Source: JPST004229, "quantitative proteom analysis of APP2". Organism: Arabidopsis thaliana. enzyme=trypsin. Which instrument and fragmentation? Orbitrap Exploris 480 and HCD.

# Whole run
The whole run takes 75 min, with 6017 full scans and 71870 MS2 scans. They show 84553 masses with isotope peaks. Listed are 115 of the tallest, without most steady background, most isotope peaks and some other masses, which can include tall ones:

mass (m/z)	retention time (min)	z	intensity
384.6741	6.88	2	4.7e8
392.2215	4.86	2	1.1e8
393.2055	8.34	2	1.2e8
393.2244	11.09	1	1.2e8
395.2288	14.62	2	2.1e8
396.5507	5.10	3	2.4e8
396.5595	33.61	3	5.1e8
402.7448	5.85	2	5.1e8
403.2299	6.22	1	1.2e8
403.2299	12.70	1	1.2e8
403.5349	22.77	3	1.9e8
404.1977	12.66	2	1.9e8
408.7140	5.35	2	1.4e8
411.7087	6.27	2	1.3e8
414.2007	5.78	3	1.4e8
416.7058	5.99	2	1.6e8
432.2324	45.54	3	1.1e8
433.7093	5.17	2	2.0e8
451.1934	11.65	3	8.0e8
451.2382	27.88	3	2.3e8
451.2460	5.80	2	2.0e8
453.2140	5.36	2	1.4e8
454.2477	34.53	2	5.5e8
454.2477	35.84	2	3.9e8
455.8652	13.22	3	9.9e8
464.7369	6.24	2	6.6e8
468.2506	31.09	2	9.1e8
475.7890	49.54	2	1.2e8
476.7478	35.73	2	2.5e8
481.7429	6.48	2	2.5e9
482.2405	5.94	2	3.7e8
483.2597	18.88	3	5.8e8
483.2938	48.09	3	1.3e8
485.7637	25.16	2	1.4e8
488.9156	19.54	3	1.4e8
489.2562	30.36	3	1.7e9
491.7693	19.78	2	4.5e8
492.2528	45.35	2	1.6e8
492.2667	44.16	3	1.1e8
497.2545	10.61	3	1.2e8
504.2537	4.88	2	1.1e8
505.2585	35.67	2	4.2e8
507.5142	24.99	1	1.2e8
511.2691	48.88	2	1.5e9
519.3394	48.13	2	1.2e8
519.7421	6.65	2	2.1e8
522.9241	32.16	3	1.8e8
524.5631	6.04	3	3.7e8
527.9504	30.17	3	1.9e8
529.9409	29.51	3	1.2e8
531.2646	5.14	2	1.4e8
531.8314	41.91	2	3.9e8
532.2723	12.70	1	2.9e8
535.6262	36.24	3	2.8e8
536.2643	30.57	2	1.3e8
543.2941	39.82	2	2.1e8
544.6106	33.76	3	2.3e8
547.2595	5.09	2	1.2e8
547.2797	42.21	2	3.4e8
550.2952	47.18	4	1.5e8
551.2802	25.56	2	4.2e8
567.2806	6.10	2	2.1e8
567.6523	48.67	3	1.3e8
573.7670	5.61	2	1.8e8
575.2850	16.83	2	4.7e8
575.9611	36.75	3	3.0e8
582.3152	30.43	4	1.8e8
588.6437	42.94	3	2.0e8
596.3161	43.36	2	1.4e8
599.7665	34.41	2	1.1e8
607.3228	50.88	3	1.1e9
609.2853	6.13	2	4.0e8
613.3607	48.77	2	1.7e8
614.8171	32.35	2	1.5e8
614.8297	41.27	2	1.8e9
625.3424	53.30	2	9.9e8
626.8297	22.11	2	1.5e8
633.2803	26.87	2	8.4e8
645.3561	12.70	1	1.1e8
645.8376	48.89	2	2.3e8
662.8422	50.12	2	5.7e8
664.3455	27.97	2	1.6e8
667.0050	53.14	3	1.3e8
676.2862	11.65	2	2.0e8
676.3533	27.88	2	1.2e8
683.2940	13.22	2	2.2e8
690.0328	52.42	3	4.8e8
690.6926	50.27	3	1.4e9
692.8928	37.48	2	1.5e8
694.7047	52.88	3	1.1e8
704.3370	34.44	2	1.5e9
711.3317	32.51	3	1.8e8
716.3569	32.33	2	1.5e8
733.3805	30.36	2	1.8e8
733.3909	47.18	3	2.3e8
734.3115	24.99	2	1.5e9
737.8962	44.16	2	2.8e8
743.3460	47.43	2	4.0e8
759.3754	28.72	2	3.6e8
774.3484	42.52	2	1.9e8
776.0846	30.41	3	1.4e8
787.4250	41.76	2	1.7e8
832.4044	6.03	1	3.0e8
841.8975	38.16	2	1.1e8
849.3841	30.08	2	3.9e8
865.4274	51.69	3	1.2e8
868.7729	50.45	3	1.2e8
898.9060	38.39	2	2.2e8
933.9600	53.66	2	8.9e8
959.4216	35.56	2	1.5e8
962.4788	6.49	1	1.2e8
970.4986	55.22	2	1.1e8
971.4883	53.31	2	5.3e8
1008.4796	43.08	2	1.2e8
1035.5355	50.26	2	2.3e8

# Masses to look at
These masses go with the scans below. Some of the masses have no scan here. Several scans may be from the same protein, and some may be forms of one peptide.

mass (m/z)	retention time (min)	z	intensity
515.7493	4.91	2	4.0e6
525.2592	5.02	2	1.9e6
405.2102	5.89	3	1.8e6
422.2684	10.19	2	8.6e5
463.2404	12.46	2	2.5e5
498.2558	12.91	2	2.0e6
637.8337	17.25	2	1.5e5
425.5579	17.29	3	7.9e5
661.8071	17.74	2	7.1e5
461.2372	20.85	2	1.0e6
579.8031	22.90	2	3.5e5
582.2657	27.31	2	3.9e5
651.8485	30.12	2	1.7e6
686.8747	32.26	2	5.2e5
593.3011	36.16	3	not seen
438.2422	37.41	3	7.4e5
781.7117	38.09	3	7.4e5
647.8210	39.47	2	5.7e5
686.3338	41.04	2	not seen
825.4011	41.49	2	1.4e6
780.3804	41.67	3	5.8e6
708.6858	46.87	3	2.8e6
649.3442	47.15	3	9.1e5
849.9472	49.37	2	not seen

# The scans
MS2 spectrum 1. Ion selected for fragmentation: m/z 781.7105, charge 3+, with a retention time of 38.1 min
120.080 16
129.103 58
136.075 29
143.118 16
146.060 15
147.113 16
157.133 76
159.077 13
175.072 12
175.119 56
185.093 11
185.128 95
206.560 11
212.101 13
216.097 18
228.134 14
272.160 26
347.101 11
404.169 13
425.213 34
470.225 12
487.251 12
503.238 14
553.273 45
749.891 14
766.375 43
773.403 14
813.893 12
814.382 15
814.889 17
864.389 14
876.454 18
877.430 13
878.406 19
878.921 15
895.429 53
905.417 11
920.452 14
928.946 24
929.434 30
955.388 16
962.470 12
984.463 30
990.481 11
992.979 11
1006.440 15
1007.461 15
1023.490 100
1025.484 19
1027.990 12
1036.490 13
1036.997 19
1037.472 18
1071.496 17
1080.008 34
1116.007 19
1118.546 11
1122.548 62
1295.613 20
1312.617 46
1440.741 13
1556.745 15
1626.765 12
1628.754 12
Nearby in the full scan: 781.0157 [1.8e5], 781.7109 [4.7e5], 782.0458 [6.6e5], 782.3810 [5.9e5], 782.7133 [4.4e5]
Proposed peptide: LASSQTEADKW[Trp->Kynurenin]VQENVQSYR 90%
Assigned peaks: 1023.490 = y8, 185.128 = b2, 157.133 = a2, 1122.548 = y9, 175.119 = y1, 895.429 = y7, 1312.617 = y10, 553.273 = y4, 766.375 = y6, 425.213 = y3, 1080.008 = y18++, 984.463 = y16-NH3++, 136.075 = immonium Y, 272.160 = b3, 928.946 = y15++, 1295.613 = y10-NH3, 1036.997 = y17++ isotope, 878.406 = y14++, 216.097 = int(SQ), 1071.496 = y18-NH3++, 1006.440 = y8-NH3, 503.238 = y8-H2O++, 228.134 = int(VQ), 1440.741 = y11, 1036.490 = y17++, 159.077 = int(AS), 877.430 = y7-H2O, 1626.765 = y13, 813.893 = y13++, 1027.990 = y17-NH3++, 487.251 = b5, 470.225 = b5-NH3, 175.072 = int(SS), 992.979 = y16++

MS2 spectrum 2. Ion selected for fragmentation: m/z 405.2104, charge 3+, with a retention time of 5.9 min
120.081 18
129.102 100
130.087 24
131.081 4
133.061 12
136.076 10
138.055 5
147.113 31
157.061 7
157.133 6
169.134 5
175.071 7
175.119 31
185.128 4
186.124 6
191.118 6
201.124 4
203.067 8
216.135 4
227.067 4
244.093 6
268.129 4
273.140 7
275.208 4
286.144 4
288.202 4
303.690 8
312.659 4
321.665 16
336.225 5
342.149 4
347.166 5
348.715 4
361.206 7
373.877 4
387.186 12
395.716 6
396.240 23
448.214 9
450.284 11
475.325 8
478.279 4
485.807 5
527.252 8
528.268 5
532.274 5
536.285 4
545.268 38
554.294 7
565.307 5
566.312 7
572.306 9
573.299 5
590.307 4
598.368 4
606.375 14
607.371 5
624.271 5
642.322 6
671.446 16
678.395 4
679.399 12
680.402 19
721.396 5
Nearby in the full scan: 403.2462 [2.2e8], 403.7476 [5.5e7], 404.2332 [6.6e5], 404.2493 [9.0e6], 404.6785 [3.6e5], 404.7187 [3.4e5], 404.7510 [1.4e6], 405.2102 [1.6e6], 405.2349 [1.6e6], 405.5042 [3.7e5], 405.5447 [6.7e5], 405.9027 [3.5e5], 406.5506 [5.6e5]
Proposed peptide: ASKPSTPPTGDR 99%
Assigned peaks: 545.268 = y5, 175.119 = y1, 321.665 = y6++, 448.214 = y4, 572.306 = b6, 527.252 = y5-H2O, 273.140 = y5++, 554.294 = b6-H2O, 642.322 = y6, 347.166 = y3, 312.659 = y6-H2O++, 131.081 = a2

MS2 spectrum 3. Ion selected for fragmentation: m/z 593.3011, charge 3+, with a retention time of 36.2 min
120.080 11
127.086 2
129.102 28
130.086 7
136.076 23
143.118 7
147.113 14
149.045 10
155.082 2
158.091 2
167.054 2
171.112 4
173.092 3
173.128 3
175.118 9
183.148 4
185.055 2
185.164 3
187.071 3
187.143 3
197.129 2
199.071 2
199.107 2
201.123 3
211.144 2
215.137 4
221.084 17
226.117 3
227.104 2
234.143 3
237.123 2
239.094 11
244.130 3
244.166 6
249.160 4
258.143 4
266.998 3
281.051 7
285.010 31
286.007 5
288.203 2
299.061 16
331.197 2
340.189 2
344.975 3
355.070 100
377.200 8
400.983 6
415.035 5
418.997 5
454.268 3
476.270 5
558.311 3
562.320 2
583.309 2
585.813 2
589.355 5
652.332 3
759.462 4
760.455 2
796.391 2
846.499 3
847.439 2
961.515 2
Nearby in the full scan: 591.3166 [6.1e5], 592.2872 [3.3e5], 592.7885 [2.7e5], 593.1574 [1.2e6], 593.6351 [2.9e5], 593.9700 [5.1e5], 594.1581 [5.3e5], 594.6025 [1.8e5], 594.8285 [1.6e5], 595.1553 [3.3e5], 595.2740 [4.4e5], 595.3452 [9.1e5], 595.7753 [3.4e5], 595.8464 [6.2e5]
Proposed peptide: KDPLESM[Oxidation]DSGILVTEK 99%
Assigned peaks: 129.102 = y1-H2O, 147.113 = y1, 377.200 = y3, 130.086 = y1-NH3, 476.270 = y4, 589.355 = y5, 258.143 = y2-H2O, 759.462 = y7, 454.268 = b4, 244.130 = b2, 846.499 = y8, 652.332 = b6-H2O, 226.117 = b2-H2O, 227.104 = b2-NH3, 961.515 = y9, 583.309 = b5

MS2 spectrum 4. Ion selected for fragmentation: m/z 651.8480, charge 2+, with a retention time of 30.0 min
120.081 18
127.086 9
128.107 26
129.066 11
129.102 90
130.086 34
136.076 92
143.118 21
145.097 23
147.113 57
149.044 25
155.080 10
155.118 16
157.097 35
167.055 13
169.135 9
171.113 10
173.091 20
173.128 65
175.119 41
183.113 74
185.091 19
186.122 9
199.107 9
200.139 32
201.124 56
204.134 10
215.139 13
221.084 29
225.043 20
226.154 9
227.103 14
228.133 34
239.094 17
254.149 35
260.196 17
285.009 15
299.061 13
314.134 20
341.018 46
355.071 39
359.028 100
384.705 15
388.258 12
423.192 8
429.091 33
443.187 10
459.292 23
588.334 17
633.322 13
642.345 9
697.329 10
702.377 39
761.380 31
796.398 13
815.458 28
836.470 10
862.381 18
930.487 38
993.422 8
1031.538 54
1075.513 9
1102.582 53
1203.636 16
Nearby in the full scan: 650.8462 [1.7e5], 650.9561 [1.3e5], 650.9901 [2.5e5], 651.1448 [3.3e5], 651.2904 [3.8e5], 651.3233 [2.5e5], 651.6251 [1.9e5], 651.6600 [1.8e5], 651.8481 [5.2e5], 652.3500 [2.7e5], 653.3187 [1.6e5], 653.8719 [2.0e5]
Proposed peptide: VTATDINEAQLK 99%
Assigned peaks: 129.102 = y1-H2O, 183.113 = b2-H2O, 173.128 = a2, 147.113 = y1, 201.124 = b2, 1031.538 = y9, 1102.582 = y10, 702.377 = y6, 930.487 = y8, 254.149 = b3-H2O, 130.086 = y1-NH3, 815.458 = y7, 459.292 = y4, 588.334 = y5, 260.196 = y2, 1203.636 = y11, 388.258 = y3, 443.187 = int(NEAQ)

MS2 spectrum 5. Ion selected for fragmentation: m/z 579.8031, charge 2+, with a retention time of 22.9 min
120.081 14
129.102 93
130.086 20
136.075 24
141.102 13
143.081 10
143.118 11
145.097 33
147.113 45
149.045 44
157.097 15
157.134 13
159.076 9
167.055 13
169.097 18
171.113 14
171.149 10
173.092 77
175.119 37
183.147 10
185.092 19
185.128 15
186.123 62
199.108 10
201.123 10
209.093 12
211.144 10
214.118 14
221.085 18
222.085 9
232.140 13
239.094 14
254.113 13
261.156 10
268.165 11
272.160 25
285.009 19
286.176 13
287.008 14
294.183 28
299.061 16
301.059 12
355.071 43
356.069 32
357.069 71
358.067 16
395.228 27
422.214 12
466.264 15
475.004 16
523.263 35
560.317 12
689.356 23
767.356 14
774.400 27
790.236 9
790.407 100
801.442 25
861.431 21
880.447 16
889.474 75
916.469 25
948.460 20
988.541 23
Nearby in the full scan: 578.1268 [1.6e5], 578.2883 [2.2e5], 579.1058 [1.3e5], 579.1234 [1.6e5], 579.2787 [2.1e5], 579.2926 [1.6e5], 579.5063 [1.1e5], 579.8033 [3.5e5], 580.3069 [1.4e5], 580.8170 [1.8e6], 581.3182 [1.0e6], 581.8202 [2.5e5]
Proposed peptide: IPSSPSESLNK 99%
Assigned peaks: 129.102 = y1-H2O, 147.113 = y1, 523.263 = y10++, 774.400 = y7, 861.431 = y8, 948.460 = y9, 130.086 = y1-NH3, 880.447 = b9-H2O, 767.356 = b8-H2O, 422.214 = y8-H2O++, 211.144 = b2, 183.147 = a2, 261.156 = y2

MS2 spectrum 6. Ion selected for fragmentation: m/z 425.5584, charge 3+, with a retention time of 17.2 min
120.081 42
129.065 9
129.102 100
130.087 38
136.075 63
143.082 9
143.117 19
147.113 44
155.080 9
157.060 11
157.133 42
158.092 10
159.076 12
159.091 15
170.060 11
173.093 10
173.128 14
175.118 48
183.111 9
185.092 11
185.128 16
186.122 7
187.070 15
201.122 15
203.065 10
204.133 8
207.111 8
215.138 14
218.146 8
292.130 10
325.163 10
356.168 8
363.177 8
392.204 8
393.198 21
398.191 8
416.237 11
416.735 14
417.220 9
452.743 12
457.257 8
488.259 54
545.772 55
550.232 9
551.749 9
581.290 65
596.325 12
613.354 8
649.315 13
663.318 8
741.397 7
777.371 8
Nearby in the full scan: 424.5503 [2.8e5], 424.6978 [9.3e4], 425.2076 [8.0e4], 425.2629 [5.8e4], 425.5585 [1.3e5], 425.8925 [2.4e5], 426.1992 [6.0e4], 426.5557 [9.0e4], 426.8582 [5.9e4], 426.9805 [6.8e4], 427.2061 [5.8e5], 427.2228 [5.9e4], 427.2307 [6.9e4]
Proposed peptide: LADAYQNARPR 99%
Assigned peaks: 581.290 = y10++, 136.075 = immonium Y, 545.772 = y9++, 488.259 = y8++, 175.118 = y1, 157.133 = a2, 185.128 = b2, 452.743 = y7++, 596.325 = y5-NH3, 158.092 = y1-NH3, 613.354 = y5

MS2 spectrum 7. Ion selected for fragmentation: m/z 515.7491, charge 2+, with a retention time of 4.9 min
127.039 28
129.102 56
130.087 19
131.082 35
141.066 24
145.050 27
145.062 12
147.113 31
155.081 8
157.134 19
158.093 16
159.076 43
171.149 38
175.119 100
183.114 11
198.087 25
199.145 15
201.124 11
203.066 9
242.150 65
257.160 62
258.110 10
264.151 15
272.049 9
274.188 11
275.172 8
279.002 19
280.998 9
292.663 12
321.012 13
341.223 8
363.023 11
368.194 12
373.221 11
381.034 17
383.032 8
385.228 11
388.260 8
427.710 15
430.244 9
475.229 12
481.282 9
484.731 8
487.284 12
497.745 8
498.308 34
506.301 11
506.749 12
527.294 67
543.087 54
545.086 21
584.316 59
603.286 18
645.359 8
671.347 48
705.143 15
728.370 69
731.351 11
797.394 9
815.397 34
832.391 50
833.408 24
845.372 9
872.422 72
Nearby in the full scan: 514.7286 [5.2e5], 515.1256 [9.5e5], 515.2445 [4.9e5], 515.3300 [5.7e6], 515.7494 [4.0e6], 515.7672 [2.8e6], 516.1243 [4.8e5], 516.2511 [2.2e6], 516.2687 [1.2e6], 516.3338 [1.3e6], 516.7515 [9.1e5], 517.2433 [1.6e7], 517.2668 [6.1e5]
Proposed peptide: GTGSGSGPGPTR 99%
Assigned peaks: 175.119 = y1, 872.422 = y10, 728.370 = y8, 527.294 = y5, 584.316 = y6, 671.347 = y7, 159.076 = b2, 131.082 = a2, 815.397 = y9, 198.087 = b3-H2O, 141.066 = b2-H2O, 158.093 = y1-NH3, 427.710 = y10-H2O++, 506.749 = p-H2O++, 145.062 = int(GS), 292.663 = y6++, 373.221 = y3, 797.394 = y9-H2O, 430.244 = y4, 155.081 = int(GP)

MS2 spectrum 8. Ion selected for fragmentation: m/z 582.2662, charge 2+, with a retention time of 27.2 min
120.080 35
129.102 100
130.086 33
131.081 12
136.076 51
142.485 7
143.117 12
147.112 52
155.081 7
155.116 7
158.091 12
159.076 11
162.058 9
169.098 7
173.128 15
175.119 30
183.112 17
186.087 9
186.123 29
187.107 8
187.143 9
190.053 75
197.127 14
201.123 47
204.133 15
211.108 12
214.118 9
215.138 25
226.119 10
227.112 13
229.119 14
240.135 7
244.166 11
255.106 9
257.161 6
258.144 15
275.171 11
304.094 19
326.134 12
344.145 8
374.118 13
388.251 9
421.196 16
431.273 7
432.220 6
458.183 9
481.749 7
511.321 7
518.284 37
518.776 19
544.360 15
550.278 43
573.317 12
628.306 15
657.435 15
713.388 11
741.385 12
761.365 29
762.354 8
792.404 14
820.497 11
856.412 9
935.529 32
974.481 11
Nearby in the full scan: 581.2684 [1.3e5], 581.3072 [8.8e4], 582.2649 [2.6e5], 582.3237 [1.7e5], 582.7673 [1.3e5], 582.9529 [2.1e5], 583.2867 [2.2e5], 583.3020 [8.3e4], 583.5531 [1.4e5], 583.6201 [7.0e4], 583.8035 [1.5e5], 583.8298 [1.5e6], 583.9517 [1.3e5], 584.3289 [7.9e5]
Proposed peptide: [Acetyl]-M[Oxidation]NVDEEIQK 99%
Assigned peaks: 129.102 = y1-H2O, 190.053 = b1, 147.112 = y1, 130.086 = y1-NH3, 761.365 = y6, 304.094 = b2, 258.144 = y2-NH3, 374.118 = int(DEE), 326.134 = int(VDE-H2O), 974.481 = y8, 275.171 = y2, 458.183 = int(NVDE), 162.058 = a1, 388.251 = y3, 344.145 = int(VDE), 257.161 = y2-H2O

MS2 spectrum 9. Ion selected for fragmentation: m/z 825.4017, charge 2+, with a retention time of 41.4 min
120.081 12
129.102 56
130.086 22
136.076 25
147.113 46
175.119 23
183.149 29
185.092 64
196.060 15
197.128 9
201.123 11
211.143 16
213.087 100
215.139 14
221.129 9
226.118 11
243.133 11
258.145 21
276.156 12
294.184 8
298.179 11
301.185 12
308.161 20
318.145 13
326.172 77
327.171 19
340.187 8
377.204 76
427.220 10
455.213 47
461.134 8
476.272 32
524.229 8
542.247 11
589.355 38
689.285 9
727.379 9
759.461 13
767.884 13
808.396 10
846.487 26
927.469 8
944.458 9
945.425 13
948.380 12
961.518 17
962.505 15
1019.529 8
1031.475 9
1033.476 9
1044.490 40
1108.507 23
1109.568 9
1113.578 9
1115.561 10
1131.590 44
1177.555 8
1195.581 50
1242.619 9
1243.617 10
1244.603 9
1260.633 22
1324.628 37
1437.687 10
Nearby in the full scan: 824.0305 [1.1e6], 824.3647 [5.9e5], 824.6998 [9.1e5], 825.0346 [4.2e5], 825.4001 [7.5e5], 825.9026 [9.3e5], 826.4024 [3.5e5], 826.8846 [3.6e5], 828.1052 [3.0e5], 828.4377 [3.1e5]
Against scan 3, this peptide measures about 128.09 Da lighter. Recurring here: scan 3's y1, y3, y4, y5, y7, y8 and y9. Shifted by that mass: scan 3's b4 to 326.172 (b3 here), b5 to 455.213 (b4 here).
Proposed peptide: DPLESM[Oxidation]DSGILVTEK 99%
Assigned peaks: 213.087 = b2, 326.172 = b3, 377.204 = y3, 185.092 = a2, 129.102 = y1-H2O, 1195.581 = y11, 455.213 = b4, 147.113 = y1, 1131.590 = y11-CH4SO, 589.355 = y5, 1324.628 = y12, 476.272 = y4, 183.149 = int(PL-CO), 846.487 = y8, 1260.633 = y12-CH4SO, 130.086 = y1-NH3, 258.145 = y2-H2O, 308.161 = b3-H2O, 961.518 = y9, 211.143 = int(PL), 215.139 = int(LE-CO), 759.461 = y7, 767.884 = y14++, 276.156 = y2, 201.123 = int(VT), 542.247 = b5, 298.179 = a3, 243.133 = int(LE), 427.220 = a4, 689.285 = b6, 340.187 = int(PLE), 524.229 = b5-H2O

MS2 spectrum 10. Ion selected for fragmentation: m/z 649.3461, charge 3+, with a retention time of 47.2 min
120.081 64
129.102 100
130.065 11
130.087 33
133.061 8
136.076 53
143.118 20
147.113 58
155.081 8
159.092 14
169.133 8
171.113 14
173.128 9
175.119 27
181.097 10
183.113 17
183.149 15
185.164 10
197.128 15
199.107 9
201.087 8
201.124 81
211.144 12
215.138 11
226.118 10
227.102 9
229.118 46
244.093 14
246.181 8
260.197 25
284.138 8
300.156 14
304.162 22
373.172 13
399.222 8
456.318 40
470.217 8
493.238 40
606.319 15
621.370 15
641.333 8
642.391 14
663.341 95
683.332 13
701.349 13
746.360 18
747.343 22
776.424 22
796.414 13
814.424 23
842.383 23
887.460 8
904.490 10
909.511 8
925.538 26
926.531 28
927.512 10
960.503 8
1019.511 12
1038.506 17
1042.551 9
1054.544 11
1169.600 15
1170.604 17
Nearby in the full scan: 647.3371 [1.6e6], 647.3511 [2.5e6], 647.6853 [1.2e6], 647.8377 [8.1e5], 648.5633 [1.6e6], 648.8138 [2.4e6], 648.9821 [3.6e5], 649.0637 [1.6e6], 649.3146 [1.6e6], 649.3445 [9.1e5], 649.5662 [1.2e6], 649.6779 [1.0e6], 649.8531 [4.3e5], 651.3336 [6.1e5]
Proposed peptide: EVTKDQILDQLGLGSSSR 99%
Assigned peaks: 663.341 = y7, 201.124 = a2, 229.118 = b2, 493.238 = y5, 175.119 = y1, 814.424 = b7, 776.424 = y8, 1170.604 = b10, 606.319 = y6, 796.414 = b7-H2O, 683.332 = b6-H2O, 701.349 = b6, 1019.511 = y10, 904.490 = y9, 927.512 = b8, 1042.551 = b9, 887.460 = y9-NH3, 909.511 = b8-H2O

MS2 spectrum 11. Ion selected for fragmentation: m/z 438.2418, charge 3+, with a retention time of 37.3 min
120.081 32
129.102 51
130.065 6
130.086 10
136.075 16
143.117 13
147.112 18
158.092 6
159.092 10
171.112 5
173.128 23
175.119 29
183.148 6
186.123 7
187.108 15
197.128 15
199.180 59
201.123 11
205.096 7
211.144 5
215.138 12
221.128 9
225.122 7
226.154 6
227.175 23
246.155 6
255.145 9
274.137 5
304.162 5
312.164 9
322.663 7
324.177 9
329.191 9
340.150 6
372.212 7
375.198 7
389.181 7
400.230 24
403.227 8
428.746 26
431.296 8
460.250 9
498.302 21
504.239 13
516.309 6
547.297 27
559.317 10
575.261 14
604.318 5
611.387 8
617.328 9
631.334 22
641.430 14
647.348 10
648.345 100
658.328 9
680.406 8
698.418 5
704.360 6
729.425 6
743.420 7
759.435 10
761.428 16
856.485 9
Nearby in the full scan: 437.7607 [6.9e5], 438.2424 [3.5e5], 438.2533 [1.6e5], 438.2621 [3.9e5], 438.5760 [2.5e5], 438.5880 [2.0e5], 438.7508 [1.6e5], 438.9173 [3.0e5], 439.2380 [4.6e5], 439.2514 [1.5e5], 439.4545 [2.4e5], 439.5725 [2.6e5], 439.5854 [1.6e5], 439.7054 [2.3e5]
Proposed peptide: ELDVPKDIVER 99%
Assigned peaks: 175.119 = y1, 428.746 = y7++, 631.334 = y5, 498.302 = y4-H2O, 215.138 = a2, 759.435 = y6, 856.485 = y7, 403.227 = y3, 225.122 = b2-H2O, 158.092 = y1-NH3, 340.150 = b3-H2O, 516.309 = y4, 304.162 = y2
Likely interfering peptide: LLTFAGPR (2+), giving 227.175 = b2, 329.191 = y3, 400.230 = y4, 547.297 = y5, 648.345 = y6, 761.428 = y7

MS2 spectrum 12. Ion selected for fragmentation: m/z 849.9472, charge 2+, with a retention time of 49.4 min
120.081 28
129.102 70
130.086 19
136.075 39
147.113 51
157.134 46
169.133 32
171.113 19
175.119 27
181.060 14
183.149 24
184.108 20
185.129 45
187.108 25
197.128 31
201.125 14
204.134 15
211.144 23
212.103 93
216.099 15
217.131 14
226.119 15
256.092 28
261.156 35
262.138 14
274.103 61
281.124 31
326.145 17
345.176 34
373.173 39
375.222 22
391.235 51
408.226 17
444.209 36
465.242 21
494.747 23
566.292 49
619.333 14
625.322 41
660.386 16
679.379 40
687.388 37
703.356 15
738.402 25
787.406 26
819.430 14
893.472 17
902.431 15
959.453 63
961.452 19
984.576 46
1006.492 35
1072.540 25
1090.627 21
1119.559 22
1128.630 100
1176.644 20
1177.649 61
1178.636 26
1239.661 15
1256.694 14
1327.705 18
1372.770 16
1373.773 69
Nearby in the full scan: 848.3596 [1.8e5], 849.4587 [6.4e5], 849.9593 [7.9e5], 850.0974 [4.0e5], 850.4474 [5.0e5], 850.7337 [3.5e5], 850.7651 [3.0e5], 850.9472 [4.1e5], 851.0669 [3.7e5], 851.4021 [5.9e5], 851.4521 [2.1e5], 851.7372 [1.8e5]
Proposed peptide: GGPNPVSN[Deamidated]TTLATILDK 70%
Assigned peaks: 212.103 = b3, 129.102 = y1-H2O, 1373.773 = y13, 1177.649 = y11, 147.113 = y1, 687.388 = y13++, 375.222 = y3, 184.108 = a3, 130.086 = y1-NH3, 408.226 = int(PNPV), 326.145 = b4, 660.386 = y6, 262.138 = y2

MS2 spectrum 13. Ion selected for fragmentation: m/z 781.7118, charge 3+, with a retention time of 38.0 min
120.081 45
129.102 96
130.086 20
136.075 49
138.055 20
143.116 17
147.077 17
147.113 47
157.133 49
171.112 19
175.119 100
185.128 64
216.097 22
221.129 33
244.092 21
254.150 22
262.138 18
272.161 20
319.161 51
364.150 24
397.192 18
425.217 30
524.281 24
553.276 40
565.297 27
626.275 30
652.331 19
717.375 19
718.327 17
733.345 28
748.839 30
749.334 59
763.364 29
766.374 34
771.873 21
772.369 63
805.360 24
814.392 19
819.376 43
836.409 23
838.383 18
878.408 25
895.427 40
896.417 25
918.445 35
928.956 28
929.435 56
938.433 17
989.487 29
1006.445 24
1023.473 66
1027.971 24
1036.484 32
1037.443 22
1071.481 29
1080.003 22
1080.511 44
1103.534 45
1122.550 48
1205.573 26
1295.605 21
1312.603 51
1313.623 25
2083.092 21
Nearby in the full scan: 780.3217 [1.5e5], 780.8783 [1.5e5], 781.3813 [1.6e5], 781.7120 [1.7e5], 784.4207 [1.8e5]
Same precursor as scan 1 and at about the same time. Shared peaks include scan 1's y7, y8, y9, y10, y14++, y15++, y17++ and y18++.
Proposed peptide: LASSQTEADKW[Trp->Kynurenin]VQENVQSYR 90%
Assigned peaks: 175.119 = y1, 1023.473 = y8, 185.128 = b2, 1312.603 = y10, 157.133 = a2, 136.075 = immonium Y, 1122.550 = y9, 1080.511 = y18++ isotope, 553.276 = y4, 895.427 = y7, 766.374 = y6, 1036.484 = y17++, 425.217 = y3, 1071.481 = y18-NH3++, 928.956 = y15++, 878.408 = y14++, 1027.971 = y17-NH3++, 1006.445 = y8-NH3, 254.150 = b3-H2O, 1080.003 = y18++, 1295.605 = y10-NH3, 272.161 = b3, 652.331 = y5

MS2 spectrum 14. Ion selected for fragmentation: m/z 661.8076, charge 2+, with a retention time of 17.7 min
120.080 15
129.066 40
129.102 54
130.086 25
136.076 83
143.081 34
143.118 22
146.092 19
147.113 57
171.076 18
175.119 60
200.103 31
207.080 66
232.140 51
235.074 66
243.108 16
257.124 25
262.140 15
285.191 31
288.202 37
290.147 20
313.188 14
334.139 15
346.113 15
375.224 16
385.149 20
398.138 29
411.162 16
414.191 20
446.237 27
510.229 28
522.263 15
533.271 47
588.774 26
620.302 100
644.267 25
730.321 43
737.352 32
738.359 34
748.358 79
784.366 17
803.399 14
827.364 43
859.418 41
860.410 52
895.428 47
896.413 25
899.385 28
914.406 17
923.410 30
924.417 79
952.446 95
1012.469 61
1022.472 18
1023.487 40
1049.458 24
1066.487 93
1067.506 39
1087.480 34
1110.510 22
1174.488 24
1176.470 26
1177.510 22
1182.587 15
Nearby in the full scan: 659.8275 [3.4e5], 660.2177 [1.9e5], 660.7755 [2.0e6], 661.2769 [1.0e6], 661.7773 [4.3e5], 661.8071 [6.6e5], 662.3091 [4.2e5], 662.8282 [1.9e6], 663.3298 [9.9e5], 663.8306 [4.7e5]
Proposed peptide: GAQNGFQSSGVDR 99%
Assigned peaks: 620.302 = y6, 952.446 = y9, 1066.487 = y10, 748.358 = y7, 175.119 = y1, 895.428 = y8, 533.271 = y5, 129.066 = b2, 446.237 = y4, 588.774 = y11-H2O++, 257.124 = b3, 1049.458 = y10-NH3, 1177.510 = y11-NH3, 290.147 = y2, 411.162 = b5-NH3, 120.080 = immonium F
Likely interfering peptide: M[Oxidation]SYGESQM[Oxidation]LDK (2+), giving 147.113 = y1, 235.074 = b2, 262.140 = y2, 375.224 = y3, 398.138 = b3, 522.263 = y4, 737.352 = y6, 923.410 = y8

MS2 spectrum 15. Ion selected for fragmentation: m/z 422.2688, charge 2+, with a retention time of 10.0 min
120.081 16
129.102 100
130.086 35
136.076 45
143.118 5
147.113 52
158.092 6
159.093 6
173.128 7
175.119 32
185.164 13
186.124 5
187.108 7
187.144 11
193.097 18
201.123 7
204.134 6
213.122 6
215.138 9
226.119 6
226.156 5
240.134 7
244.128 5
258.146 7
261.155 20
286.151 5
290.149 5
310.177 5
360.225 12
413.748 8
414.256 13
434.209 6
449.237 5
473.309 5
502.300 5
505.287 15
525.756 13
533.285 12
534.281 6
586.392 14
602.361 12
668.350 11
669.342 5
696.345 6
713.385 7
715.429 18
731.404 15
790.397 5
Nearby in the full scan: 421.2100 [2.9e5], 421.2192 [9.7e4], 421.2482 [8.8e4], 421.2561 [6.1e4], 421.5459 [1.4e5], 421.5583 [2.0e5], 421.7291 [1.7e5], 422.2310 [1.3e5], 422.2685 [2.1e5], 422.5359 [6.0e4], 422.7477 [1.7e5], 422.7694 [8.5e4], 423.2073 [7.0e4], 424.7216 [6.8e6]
Proposed peptide: KEIIVGGK 99%
Assigned peaks: 129.102 = y1-H2O, 147.113 = y1, 130.086 = y1-NH3, 261.155 = y3, 715.429 = y7, 586.392 = y6, 360.225 = y4, 240.134 = b2-H2O, 258.146 = b2, 187.108 = y2-NH3, 204.134 = y2, 186.124 = y2-H2O, 473.309 = y5, 244.128 = y3-NH3

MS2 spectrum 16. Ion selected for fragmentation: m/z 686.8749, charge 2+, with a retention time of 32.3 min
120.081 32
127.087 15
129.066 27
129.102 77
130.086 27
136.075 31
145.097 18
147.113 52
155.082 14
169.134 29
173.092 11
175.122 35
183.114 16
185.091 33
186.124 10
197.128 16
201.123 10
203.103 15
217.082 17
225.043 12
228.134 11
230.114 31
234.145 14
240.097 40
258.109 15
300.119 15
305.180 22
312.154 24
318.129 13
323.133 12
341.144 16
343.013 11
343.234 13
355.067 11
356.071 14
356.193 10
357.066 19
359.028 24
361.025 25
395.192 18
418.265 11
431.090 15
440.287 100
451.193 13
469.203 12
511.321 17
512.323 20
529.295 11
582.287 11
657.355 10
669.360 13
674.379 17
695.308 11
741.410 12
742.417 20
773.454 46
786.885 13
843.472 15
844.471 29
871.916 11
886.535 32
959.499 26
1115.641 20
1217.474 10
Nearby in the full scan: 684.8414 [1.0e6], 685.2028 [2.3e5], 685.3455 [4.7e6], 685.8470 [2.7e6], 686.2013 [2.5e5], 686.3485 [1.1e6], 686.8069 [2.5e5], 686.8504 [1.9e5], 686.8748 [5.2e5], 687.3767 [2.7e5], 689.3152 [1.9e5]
Proposed peptide: EQTQIVQQIASK 99%
Assigned peaks: 129.102 = y1-H2O, 147.113 = y1, 773.454 = y7, 240.097 = b2-H2O, 886.535 = y8, 230.114 = a2, 130.086 = y1-NH3, 305.180 = y3, 1115.641 = y10, 674.379 = y6, 341.144 = b3-H2O, 258.109 = b2, 234.145 = y2, 469.203 = b4-H2O, 529.295 = y5-NH3, 418.265 = y4, 582.287 = b5-H2O, 356.193 = int(VQQ), 657.355 = y6-NH3

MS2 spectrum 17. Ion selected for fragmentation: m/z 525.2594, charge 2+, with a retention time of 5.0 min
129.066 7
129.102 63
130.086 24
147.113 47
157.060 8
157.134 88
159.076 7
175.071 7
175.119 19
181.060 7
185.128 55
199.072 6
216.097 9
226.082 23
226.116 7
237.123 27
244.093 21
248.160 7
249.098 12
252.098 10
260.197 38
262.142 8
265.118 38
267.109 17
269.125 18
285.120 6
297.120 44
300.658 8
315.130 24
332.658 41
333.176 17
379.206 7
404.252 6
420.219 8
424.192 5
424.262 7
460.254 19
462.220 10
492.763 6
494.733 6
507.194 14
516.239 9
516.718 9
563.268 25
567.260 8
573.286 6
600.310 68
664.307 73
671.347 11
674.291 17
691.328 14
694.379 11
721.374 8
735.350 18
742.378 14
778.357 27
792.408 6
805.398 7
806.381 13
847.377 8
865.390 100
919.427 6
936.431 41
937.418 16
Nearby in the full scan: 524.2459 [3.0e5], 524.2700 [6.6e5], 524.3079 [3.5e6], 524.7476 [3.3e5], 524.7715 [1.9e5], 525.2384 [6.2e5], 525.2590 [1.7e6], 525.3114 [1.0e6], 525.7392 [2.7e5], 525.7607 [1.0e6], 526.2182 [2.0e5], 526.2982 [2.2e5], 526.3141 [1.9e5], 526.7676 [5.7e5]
Proposed peptide: LASSQTEADK 99%
Assigned peaks: 865.390 = y8, 157.134 = a2, 129.102 = y1-H2O, 185.128 = b2, 147.113 = y1, 936.431 = y9, 778.357 = y7, 563.268 = y5, 130.086 = y1-NH3, 674.291 = y6-NH3, 333.176 = y3, 691.328 = y6, 462.220 = y4, 262.142 = y2, 847.377 = y8-H2O, 424.192 = y8-H2O++

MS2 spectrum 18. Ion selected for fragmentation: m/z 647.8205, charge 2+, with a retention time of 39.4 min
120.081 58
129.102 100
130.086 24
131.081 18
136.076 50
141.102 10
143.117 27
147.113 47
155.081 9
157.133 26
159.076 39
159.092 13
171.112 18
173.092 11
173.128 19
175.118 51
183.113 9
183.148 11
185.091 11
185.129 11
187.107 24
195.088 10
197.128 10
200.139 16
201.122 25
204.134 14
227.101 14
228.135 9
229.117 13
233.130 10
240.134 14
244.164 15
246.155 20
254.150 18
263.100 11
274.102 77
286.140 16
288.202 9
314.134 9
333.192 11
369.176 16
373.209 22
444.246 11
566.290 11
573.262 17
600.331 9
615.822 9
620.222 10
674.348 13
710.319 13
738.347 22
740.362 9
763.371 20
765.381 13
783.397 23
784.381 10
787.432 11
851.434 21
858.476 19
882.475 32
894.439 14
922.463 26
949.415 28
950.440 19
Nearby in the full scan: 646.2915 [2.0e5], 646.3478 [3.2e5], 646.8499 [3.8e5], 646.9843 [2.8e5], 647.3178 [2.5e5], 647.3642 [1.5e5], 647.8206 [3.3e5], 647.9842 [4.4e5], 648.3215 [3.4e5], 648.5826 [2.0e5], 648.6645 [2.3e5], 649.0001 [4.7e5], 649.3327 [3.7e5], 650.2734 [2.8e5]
Proposed peptide: SADVAIFM[Oxidation]APEK 99%
Assigned peaks: 129.102 = y1-H2O, 274.102 = b3, 120.081 = immonium F, 147.113 = y1, 159.076 = b2, 922.463 = y8, 130.086 = y1-NH3, 373.209 = y3, 738.347 = y6, 851.434 = y7, 858.476 = y8-CH4SO, 131.081 = a2, 573.262 = y5-H2O, 286.140 = int(ADV), 674.348 = y6-CH4SO, 444.246 = y4, 787.432 = y7-CH4SO, 615.822 = p-CH4SO++

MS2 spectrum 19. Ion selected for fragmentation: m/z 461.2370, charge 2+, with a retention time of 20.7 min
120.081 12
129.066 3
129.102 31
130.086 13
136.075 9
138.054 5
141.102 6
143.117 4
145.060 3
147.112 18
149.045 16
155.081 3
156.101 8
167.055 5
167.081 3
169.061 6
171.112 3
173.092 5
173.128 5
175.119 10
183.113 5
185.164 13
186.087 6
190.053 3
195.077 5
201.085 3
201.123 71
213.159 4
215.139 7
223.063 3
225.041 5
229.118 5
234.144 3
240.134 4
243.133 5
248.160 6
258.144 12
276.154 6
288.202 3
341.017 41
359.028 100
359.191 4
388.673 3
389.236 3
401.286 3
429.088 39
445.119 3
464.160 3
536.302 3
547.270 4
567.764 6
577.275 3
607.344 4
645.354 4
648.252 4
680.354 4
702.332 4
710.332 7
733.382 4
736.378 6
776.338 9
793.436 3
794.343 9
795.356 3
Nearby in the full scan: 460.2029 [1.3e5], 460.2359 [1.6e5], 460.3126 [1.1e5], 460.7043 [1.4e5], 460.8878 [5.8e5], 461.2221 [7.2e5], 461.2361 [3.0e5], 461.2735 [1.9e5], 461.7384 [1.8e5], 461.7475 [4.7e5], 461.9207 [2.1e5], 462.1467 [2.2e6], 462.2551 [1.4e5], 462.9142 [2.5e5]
Proposed peptide: GQEAFIEK 90%
Assigned peaks: 129.102 = y1-H2O, 147.112 = y1, 130.086 = y1-NH3, 120.081 = immonium F, 258.144 = y2-H2O, 169.061 = b2-NH3, 186.087 = b2, 276.154 = y2, 736.378 = y6, 607.344 = y5, 536.302 = y4, 389.236 = y3

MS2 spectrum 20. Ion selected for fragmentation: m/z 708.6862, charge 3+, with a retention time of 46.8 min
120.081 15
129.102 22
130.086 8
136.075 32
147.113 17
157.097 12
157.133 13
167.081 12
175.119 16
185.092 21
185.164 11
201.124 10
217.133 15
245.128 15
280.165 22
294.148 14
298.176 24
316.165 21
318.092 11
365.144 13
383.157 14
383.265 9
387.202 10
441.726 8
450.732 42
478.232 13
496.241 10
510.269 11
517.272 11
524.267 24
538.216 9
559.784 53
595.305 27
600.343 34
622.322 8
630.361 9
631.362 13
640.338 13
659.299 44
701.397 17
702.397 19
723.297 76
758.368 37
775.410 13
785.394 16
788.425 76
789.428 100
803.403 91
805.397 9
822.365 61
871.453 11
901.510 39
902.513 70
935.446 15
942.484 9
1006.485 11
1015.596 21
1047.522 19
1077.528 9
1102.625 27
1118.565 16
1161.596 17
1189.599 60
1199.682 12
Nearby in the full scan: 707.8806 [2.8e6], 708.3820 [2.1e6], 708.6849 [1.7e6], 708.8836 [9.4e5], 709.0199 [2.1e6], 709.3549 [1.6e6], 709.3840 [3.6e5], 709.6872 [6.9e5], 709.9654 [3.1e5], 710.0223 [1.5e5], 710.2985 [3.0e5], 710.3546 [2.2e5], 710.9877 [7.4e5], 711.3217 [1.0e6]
Proposed peptide: ESARPVYPFAAIVGQDEM[Oxidation]K 99%
Assigned peaks: 803.403 = b7, 723.297 = y6, 822.365 = y7, 1189.599 = b11, 559.784 = b10++, 659.299 = y6-CH4SO, 450.732 = b8++, 758.368 = y7-CH4SO, 136.075 = immonium Y, 595.305 = b11++, 524.267 = b9++, 129.102 = y1-H2O, 316.165 = int(PFA), 1047.522 = b9, 147.113 = y1, 1161.596 = a11, 785.394 = b7-H2O, 1118.565 = b10, 935.446 = y8, 120.081 = immonium F, 217.133 = int(PF-CO), 245.128 = int(PF), 294.148 = y2, 775.410 = a7, 640.338 = b6, 157.097 = int(VG), 871.453 = y8-CH4SO, 1006.485 = y9, 387.202 = int(PFAA), 1077.528 = y10, 538.216 = y4, 942.484 = y9-CH4SO, 441.726 = b8-H2O++, 130.086 = y1-NH3
Likely interfering peptide: ESPSLISALNVER (2+), giving 175.119 = y1, 517.272 = y4, 630.361 = y5, 701.397 = y6, 788.425 = y7, 901.510 = y8

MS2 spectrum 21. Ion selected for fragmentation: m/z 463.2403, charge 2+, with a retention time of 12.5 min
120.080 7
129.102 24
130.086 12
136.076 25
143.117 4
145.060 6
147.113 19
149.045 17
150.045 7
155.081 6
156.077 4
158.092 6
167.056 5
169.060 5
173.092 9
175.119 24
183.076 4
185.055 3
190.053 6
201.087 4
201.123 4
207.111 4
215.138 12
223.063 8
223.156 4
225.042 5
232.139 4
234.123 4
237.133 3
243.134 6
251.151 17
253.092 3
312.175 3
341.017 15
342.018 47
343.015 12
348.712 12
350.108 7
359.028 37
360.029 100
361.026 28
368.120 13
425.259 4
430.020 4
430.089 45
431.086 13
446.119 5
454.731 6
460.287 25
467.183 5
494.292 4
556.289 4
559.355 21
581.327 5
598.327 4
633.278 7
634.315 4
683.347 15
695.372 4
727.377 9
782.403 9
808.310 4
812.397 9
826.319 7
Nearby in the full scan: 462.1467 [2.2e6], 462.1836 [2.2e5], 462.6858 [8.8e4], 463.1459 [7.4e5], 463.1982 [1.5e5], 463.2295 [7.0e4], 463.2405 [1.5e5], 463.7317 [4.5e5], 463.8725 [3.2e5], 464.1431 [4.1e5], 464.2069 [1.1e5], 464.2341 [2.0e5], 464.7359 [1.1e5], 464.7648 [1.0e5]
Proposed peptide: LEEEIHR 90%
Assigned peaks: 175.119 = y1, 683.347 = y5, 215.138 = a2, 812.397 = y6, 243.134 = b2, 158.092 = y1-NH3, 454.731 = p-NH3++, 425.259 = y3, 312.175 = y2

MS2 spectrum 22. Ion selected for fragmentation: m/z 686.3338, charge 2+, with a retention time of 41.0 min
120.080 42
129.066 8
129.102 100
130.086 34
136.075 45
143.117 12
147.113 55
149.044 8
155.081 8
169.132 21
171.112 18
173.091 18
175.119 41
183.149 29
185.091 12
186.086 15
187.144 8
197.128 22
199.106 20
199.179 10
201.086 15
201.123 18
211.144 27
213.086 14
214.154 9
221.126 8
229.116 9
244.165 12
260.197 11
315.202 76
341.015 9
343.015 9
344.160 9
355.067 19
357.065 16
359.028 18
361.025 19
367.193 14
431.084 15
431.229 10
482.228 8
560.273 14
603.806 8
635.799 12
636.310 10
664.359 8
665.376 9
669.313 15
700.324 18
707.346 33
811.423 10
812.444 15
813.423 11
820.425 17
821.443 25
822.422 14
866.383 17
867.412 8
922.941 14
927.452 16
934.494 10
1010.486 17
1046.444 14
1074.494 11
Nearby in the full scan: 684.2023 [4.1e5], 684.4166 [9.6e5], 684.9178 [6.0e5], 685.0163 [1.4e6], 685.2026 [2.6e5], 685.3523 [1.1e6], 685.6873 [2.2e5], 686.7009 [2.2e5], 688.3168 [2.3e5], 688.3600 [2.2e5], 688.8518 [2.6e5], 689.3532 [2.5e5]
Proposed peptide: TPVM[Oxidation]NLAFDGYK 99%
Assigned peaks: 129.102 = y1-H2O, 147.113 = y1, 136.075 = immonium Y, 120.080 = immonium F, 130.086 = y1-NH3, 199.106 = b2, 171.112 = a2, 700.324 = y6, 1010.486 = y9-CH4SO, 927.452 = y8, 367.193 = y3, 635.799 = y11++, 813.423 = y7, 1074.494 = y9, 344.160 = int(PVM[Oxidation]), 482.228 = y4, 603.806 = y11-CH4SO++

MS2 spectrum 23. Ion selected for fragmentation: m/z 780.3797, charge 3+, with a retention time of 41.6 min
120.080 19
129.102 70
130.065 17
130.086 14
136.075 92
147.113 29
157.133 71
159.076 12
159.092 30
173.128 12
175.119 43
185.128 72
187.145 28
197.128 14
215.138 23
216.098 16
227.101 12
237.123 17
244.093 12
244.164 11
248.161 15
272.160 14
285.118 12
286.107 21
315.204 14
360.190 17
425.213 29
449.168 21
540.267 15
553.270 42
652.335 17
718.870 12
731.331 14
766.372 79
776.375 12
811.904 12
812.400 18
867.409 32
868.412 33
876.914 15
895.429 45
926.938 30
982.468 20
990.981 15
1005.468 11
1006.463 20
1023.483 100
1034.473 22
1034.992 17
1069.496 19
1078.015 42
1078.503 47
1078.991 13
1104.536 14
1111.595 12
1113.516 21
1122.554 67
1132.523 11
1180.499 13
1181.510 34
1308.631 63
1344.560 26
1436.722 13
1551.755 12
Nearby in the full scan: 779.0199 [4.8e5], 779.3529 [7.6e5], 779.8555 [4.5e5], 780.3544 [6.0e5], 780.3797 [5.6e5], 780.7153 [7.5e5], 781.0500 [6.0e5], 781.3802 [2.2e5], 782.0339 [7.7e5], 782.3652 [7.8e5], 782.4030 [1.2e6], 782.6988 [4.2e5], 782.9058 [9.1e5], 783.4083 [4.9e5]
Compared with scan 1, the neutral mass is about 3.99 Da lighter. Shared peaks include scan 1's b3, y1, y3, y4, y6, y7, y8 and y9. Shifted by that mass, divided by the ion's charge: scan 1's y10 to 1308.631, y11 to 1436.722, y13++ to 811.904, y15++ to 926.938, y16++ to 990.981.
Proposed peptide: LASSQTEADKWVQENVQSYR 99%
Assigned peaks: 1023.483 = y8, 136.075 = immonium Y, 766.372 = y6, 185.128 = b2, 157.133 = a2, 1122.554 = y9, 1308.631 = y10, 895.429 = y7, 175.119 = y1, 1078.015 = y18++, 553.270 = y4, 867.409 = y14-H2O++, 926.938 = y15++, 159.092 = immonium W, 425.213 = y3, 1034.473 = y17++, 1113.516 = y19++, 982.468 = y16-NH3++, 1006.463 = y8-NH3, 1069.496 = y18-NH3++, 812.400 = y13++ isotope, 652.335 = y5, 216.098 = int(SQ), 990.981 = y16++, 272.160 = b3, 1104.536 = y9-H2O, 1436.722 = y11, 718.870 = y11++, 1551.755 = y12, 244.093 = int(EN), 776.375 = y12++, 811.904 = y13++, 159.076 = int(AS), 244.164 = a3, 1005.468 = y8-H2O

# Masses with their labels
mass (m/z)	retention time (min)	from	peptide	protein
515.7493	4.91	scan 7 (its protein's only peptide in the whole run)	GTGSGSGPGPTR	ALY1 (rests on one peptide)
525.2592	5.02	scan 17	LASSQTEADK	BG2
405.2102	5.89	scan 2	ASKPSTPPTGDR	At1g54220
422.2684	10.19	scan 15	KEIIVGGK	ENODL13
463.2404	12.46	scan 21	LEEEIHR	At4g33640
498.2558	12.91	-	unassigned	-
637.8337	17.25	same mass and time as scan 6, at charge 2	LADAYQNARPR	S-adenosyl-L-methionine-dependent methyltransferases superfamily protein (F4I0B5)
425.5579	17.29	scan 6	LADAYQNARPR	S-adenosyl-L-methionine-dependent methyltransferases superfamily protein (F4I0B5)
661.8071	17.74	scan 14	GAQNGFQSSGVDR	SEC23F
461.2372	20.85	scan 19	GQEAFIEK	At2g25830
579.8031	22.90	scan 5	IPSSPSESLNK	ENODL13
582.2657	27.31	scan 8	[Acetyl]-M[Oxidation]NVDEEIQK	At4g33640
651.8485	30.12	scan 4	VTATDINEAQLK	S-adenosyl-L-methionine-dependent methyltransferases superfamily protein (F4I0B5)
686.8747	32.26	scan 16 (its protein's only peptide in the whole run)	EQTQIVQQIASK	DLD (rests on one peptide)
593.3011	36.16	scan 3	KDPLESM[Oxidation]DSGILVTEK	CHLI2
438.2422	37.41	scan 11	ELDVPKDIVER	At2g25830
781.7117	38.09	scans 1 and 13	LASSQTEADKW[Trp->Kynurenin]VQENVQSYR	BG2
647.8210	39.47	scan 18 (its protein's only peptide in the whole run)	SADVAIFM[Oxidation]APEK	hypothetical protein (A0A384KMG1) (rests on one peptide)
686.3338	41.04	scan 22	TPVM[Oxidation]NLAFDGYK	S-adenosyl-L-methionine-dependent methyltransferases superfamily protein (F4I0B5)
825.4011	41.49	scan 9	DPLESM[Oxidation]DSGILVTEK	CHLI2
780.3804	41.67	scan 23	LASSQTEADKWVQENVQSYR	BG2
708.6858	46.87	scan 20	ESARPVYPFAAIVGQDEM[Oxidation]K	CHLI2
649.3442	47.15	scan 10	EVTKDQILDQLGLGSSSR	SEC23F
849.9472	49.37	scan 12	GGPNPVSN[Deamidated]TTLATILDK (uncertain)	At2g25830, if the peptide is right

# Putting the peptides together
- Scans 1, 13, 17 and 23: 2 peptides of Glucan endo-1,3-beta-glucosidase, acidic isoform (BG2, P33157). These scans cover residues 93-112 of its 339 residues.
- Scans 3, 9 and 20: 3 peptides of Magnesium-chelatase subunit ChlI-2, chloroplastic (CHLI2, Q5XF33). These scans cover residues 76-94 and 397-412 of its 418 residues.
- Scans 4, 6 and 22: 3 peptides of S-adenosyl-L-methionine-dependent methyltransferases superfamily protein (At1g55450, F4I0B5). These scans cover residues 8-18, 67-78 and 172-183 of its 320 residues.
- Scans 5 and 15: 2 peptides of Early nodulin-like protein 13 (ENODL13, Q8LC95). These scans cover residues 24-31 and 37-47 of its 186 residues.
- Scans 8 and 21: 2 peptides of Costars family protein At4g33640 (At4g33640, Q8LBN7). These scans cover residues 1-16 of its 95 residues.
- Scans 10 and 14: 2 peptides of Protein transport protein SEC23 F (SEC23F, Q8VXX0). These scans cover residues 199-216 and 226-238 of its 772 residues.
- Scans 11 and 19: 2 peptides of Probable transcriptional regulatory protein At2g25830 (At2g25830, O82314). These scans cover residues 139-149 and 158-165 of its 331 residues. Scan 12 may belong here too.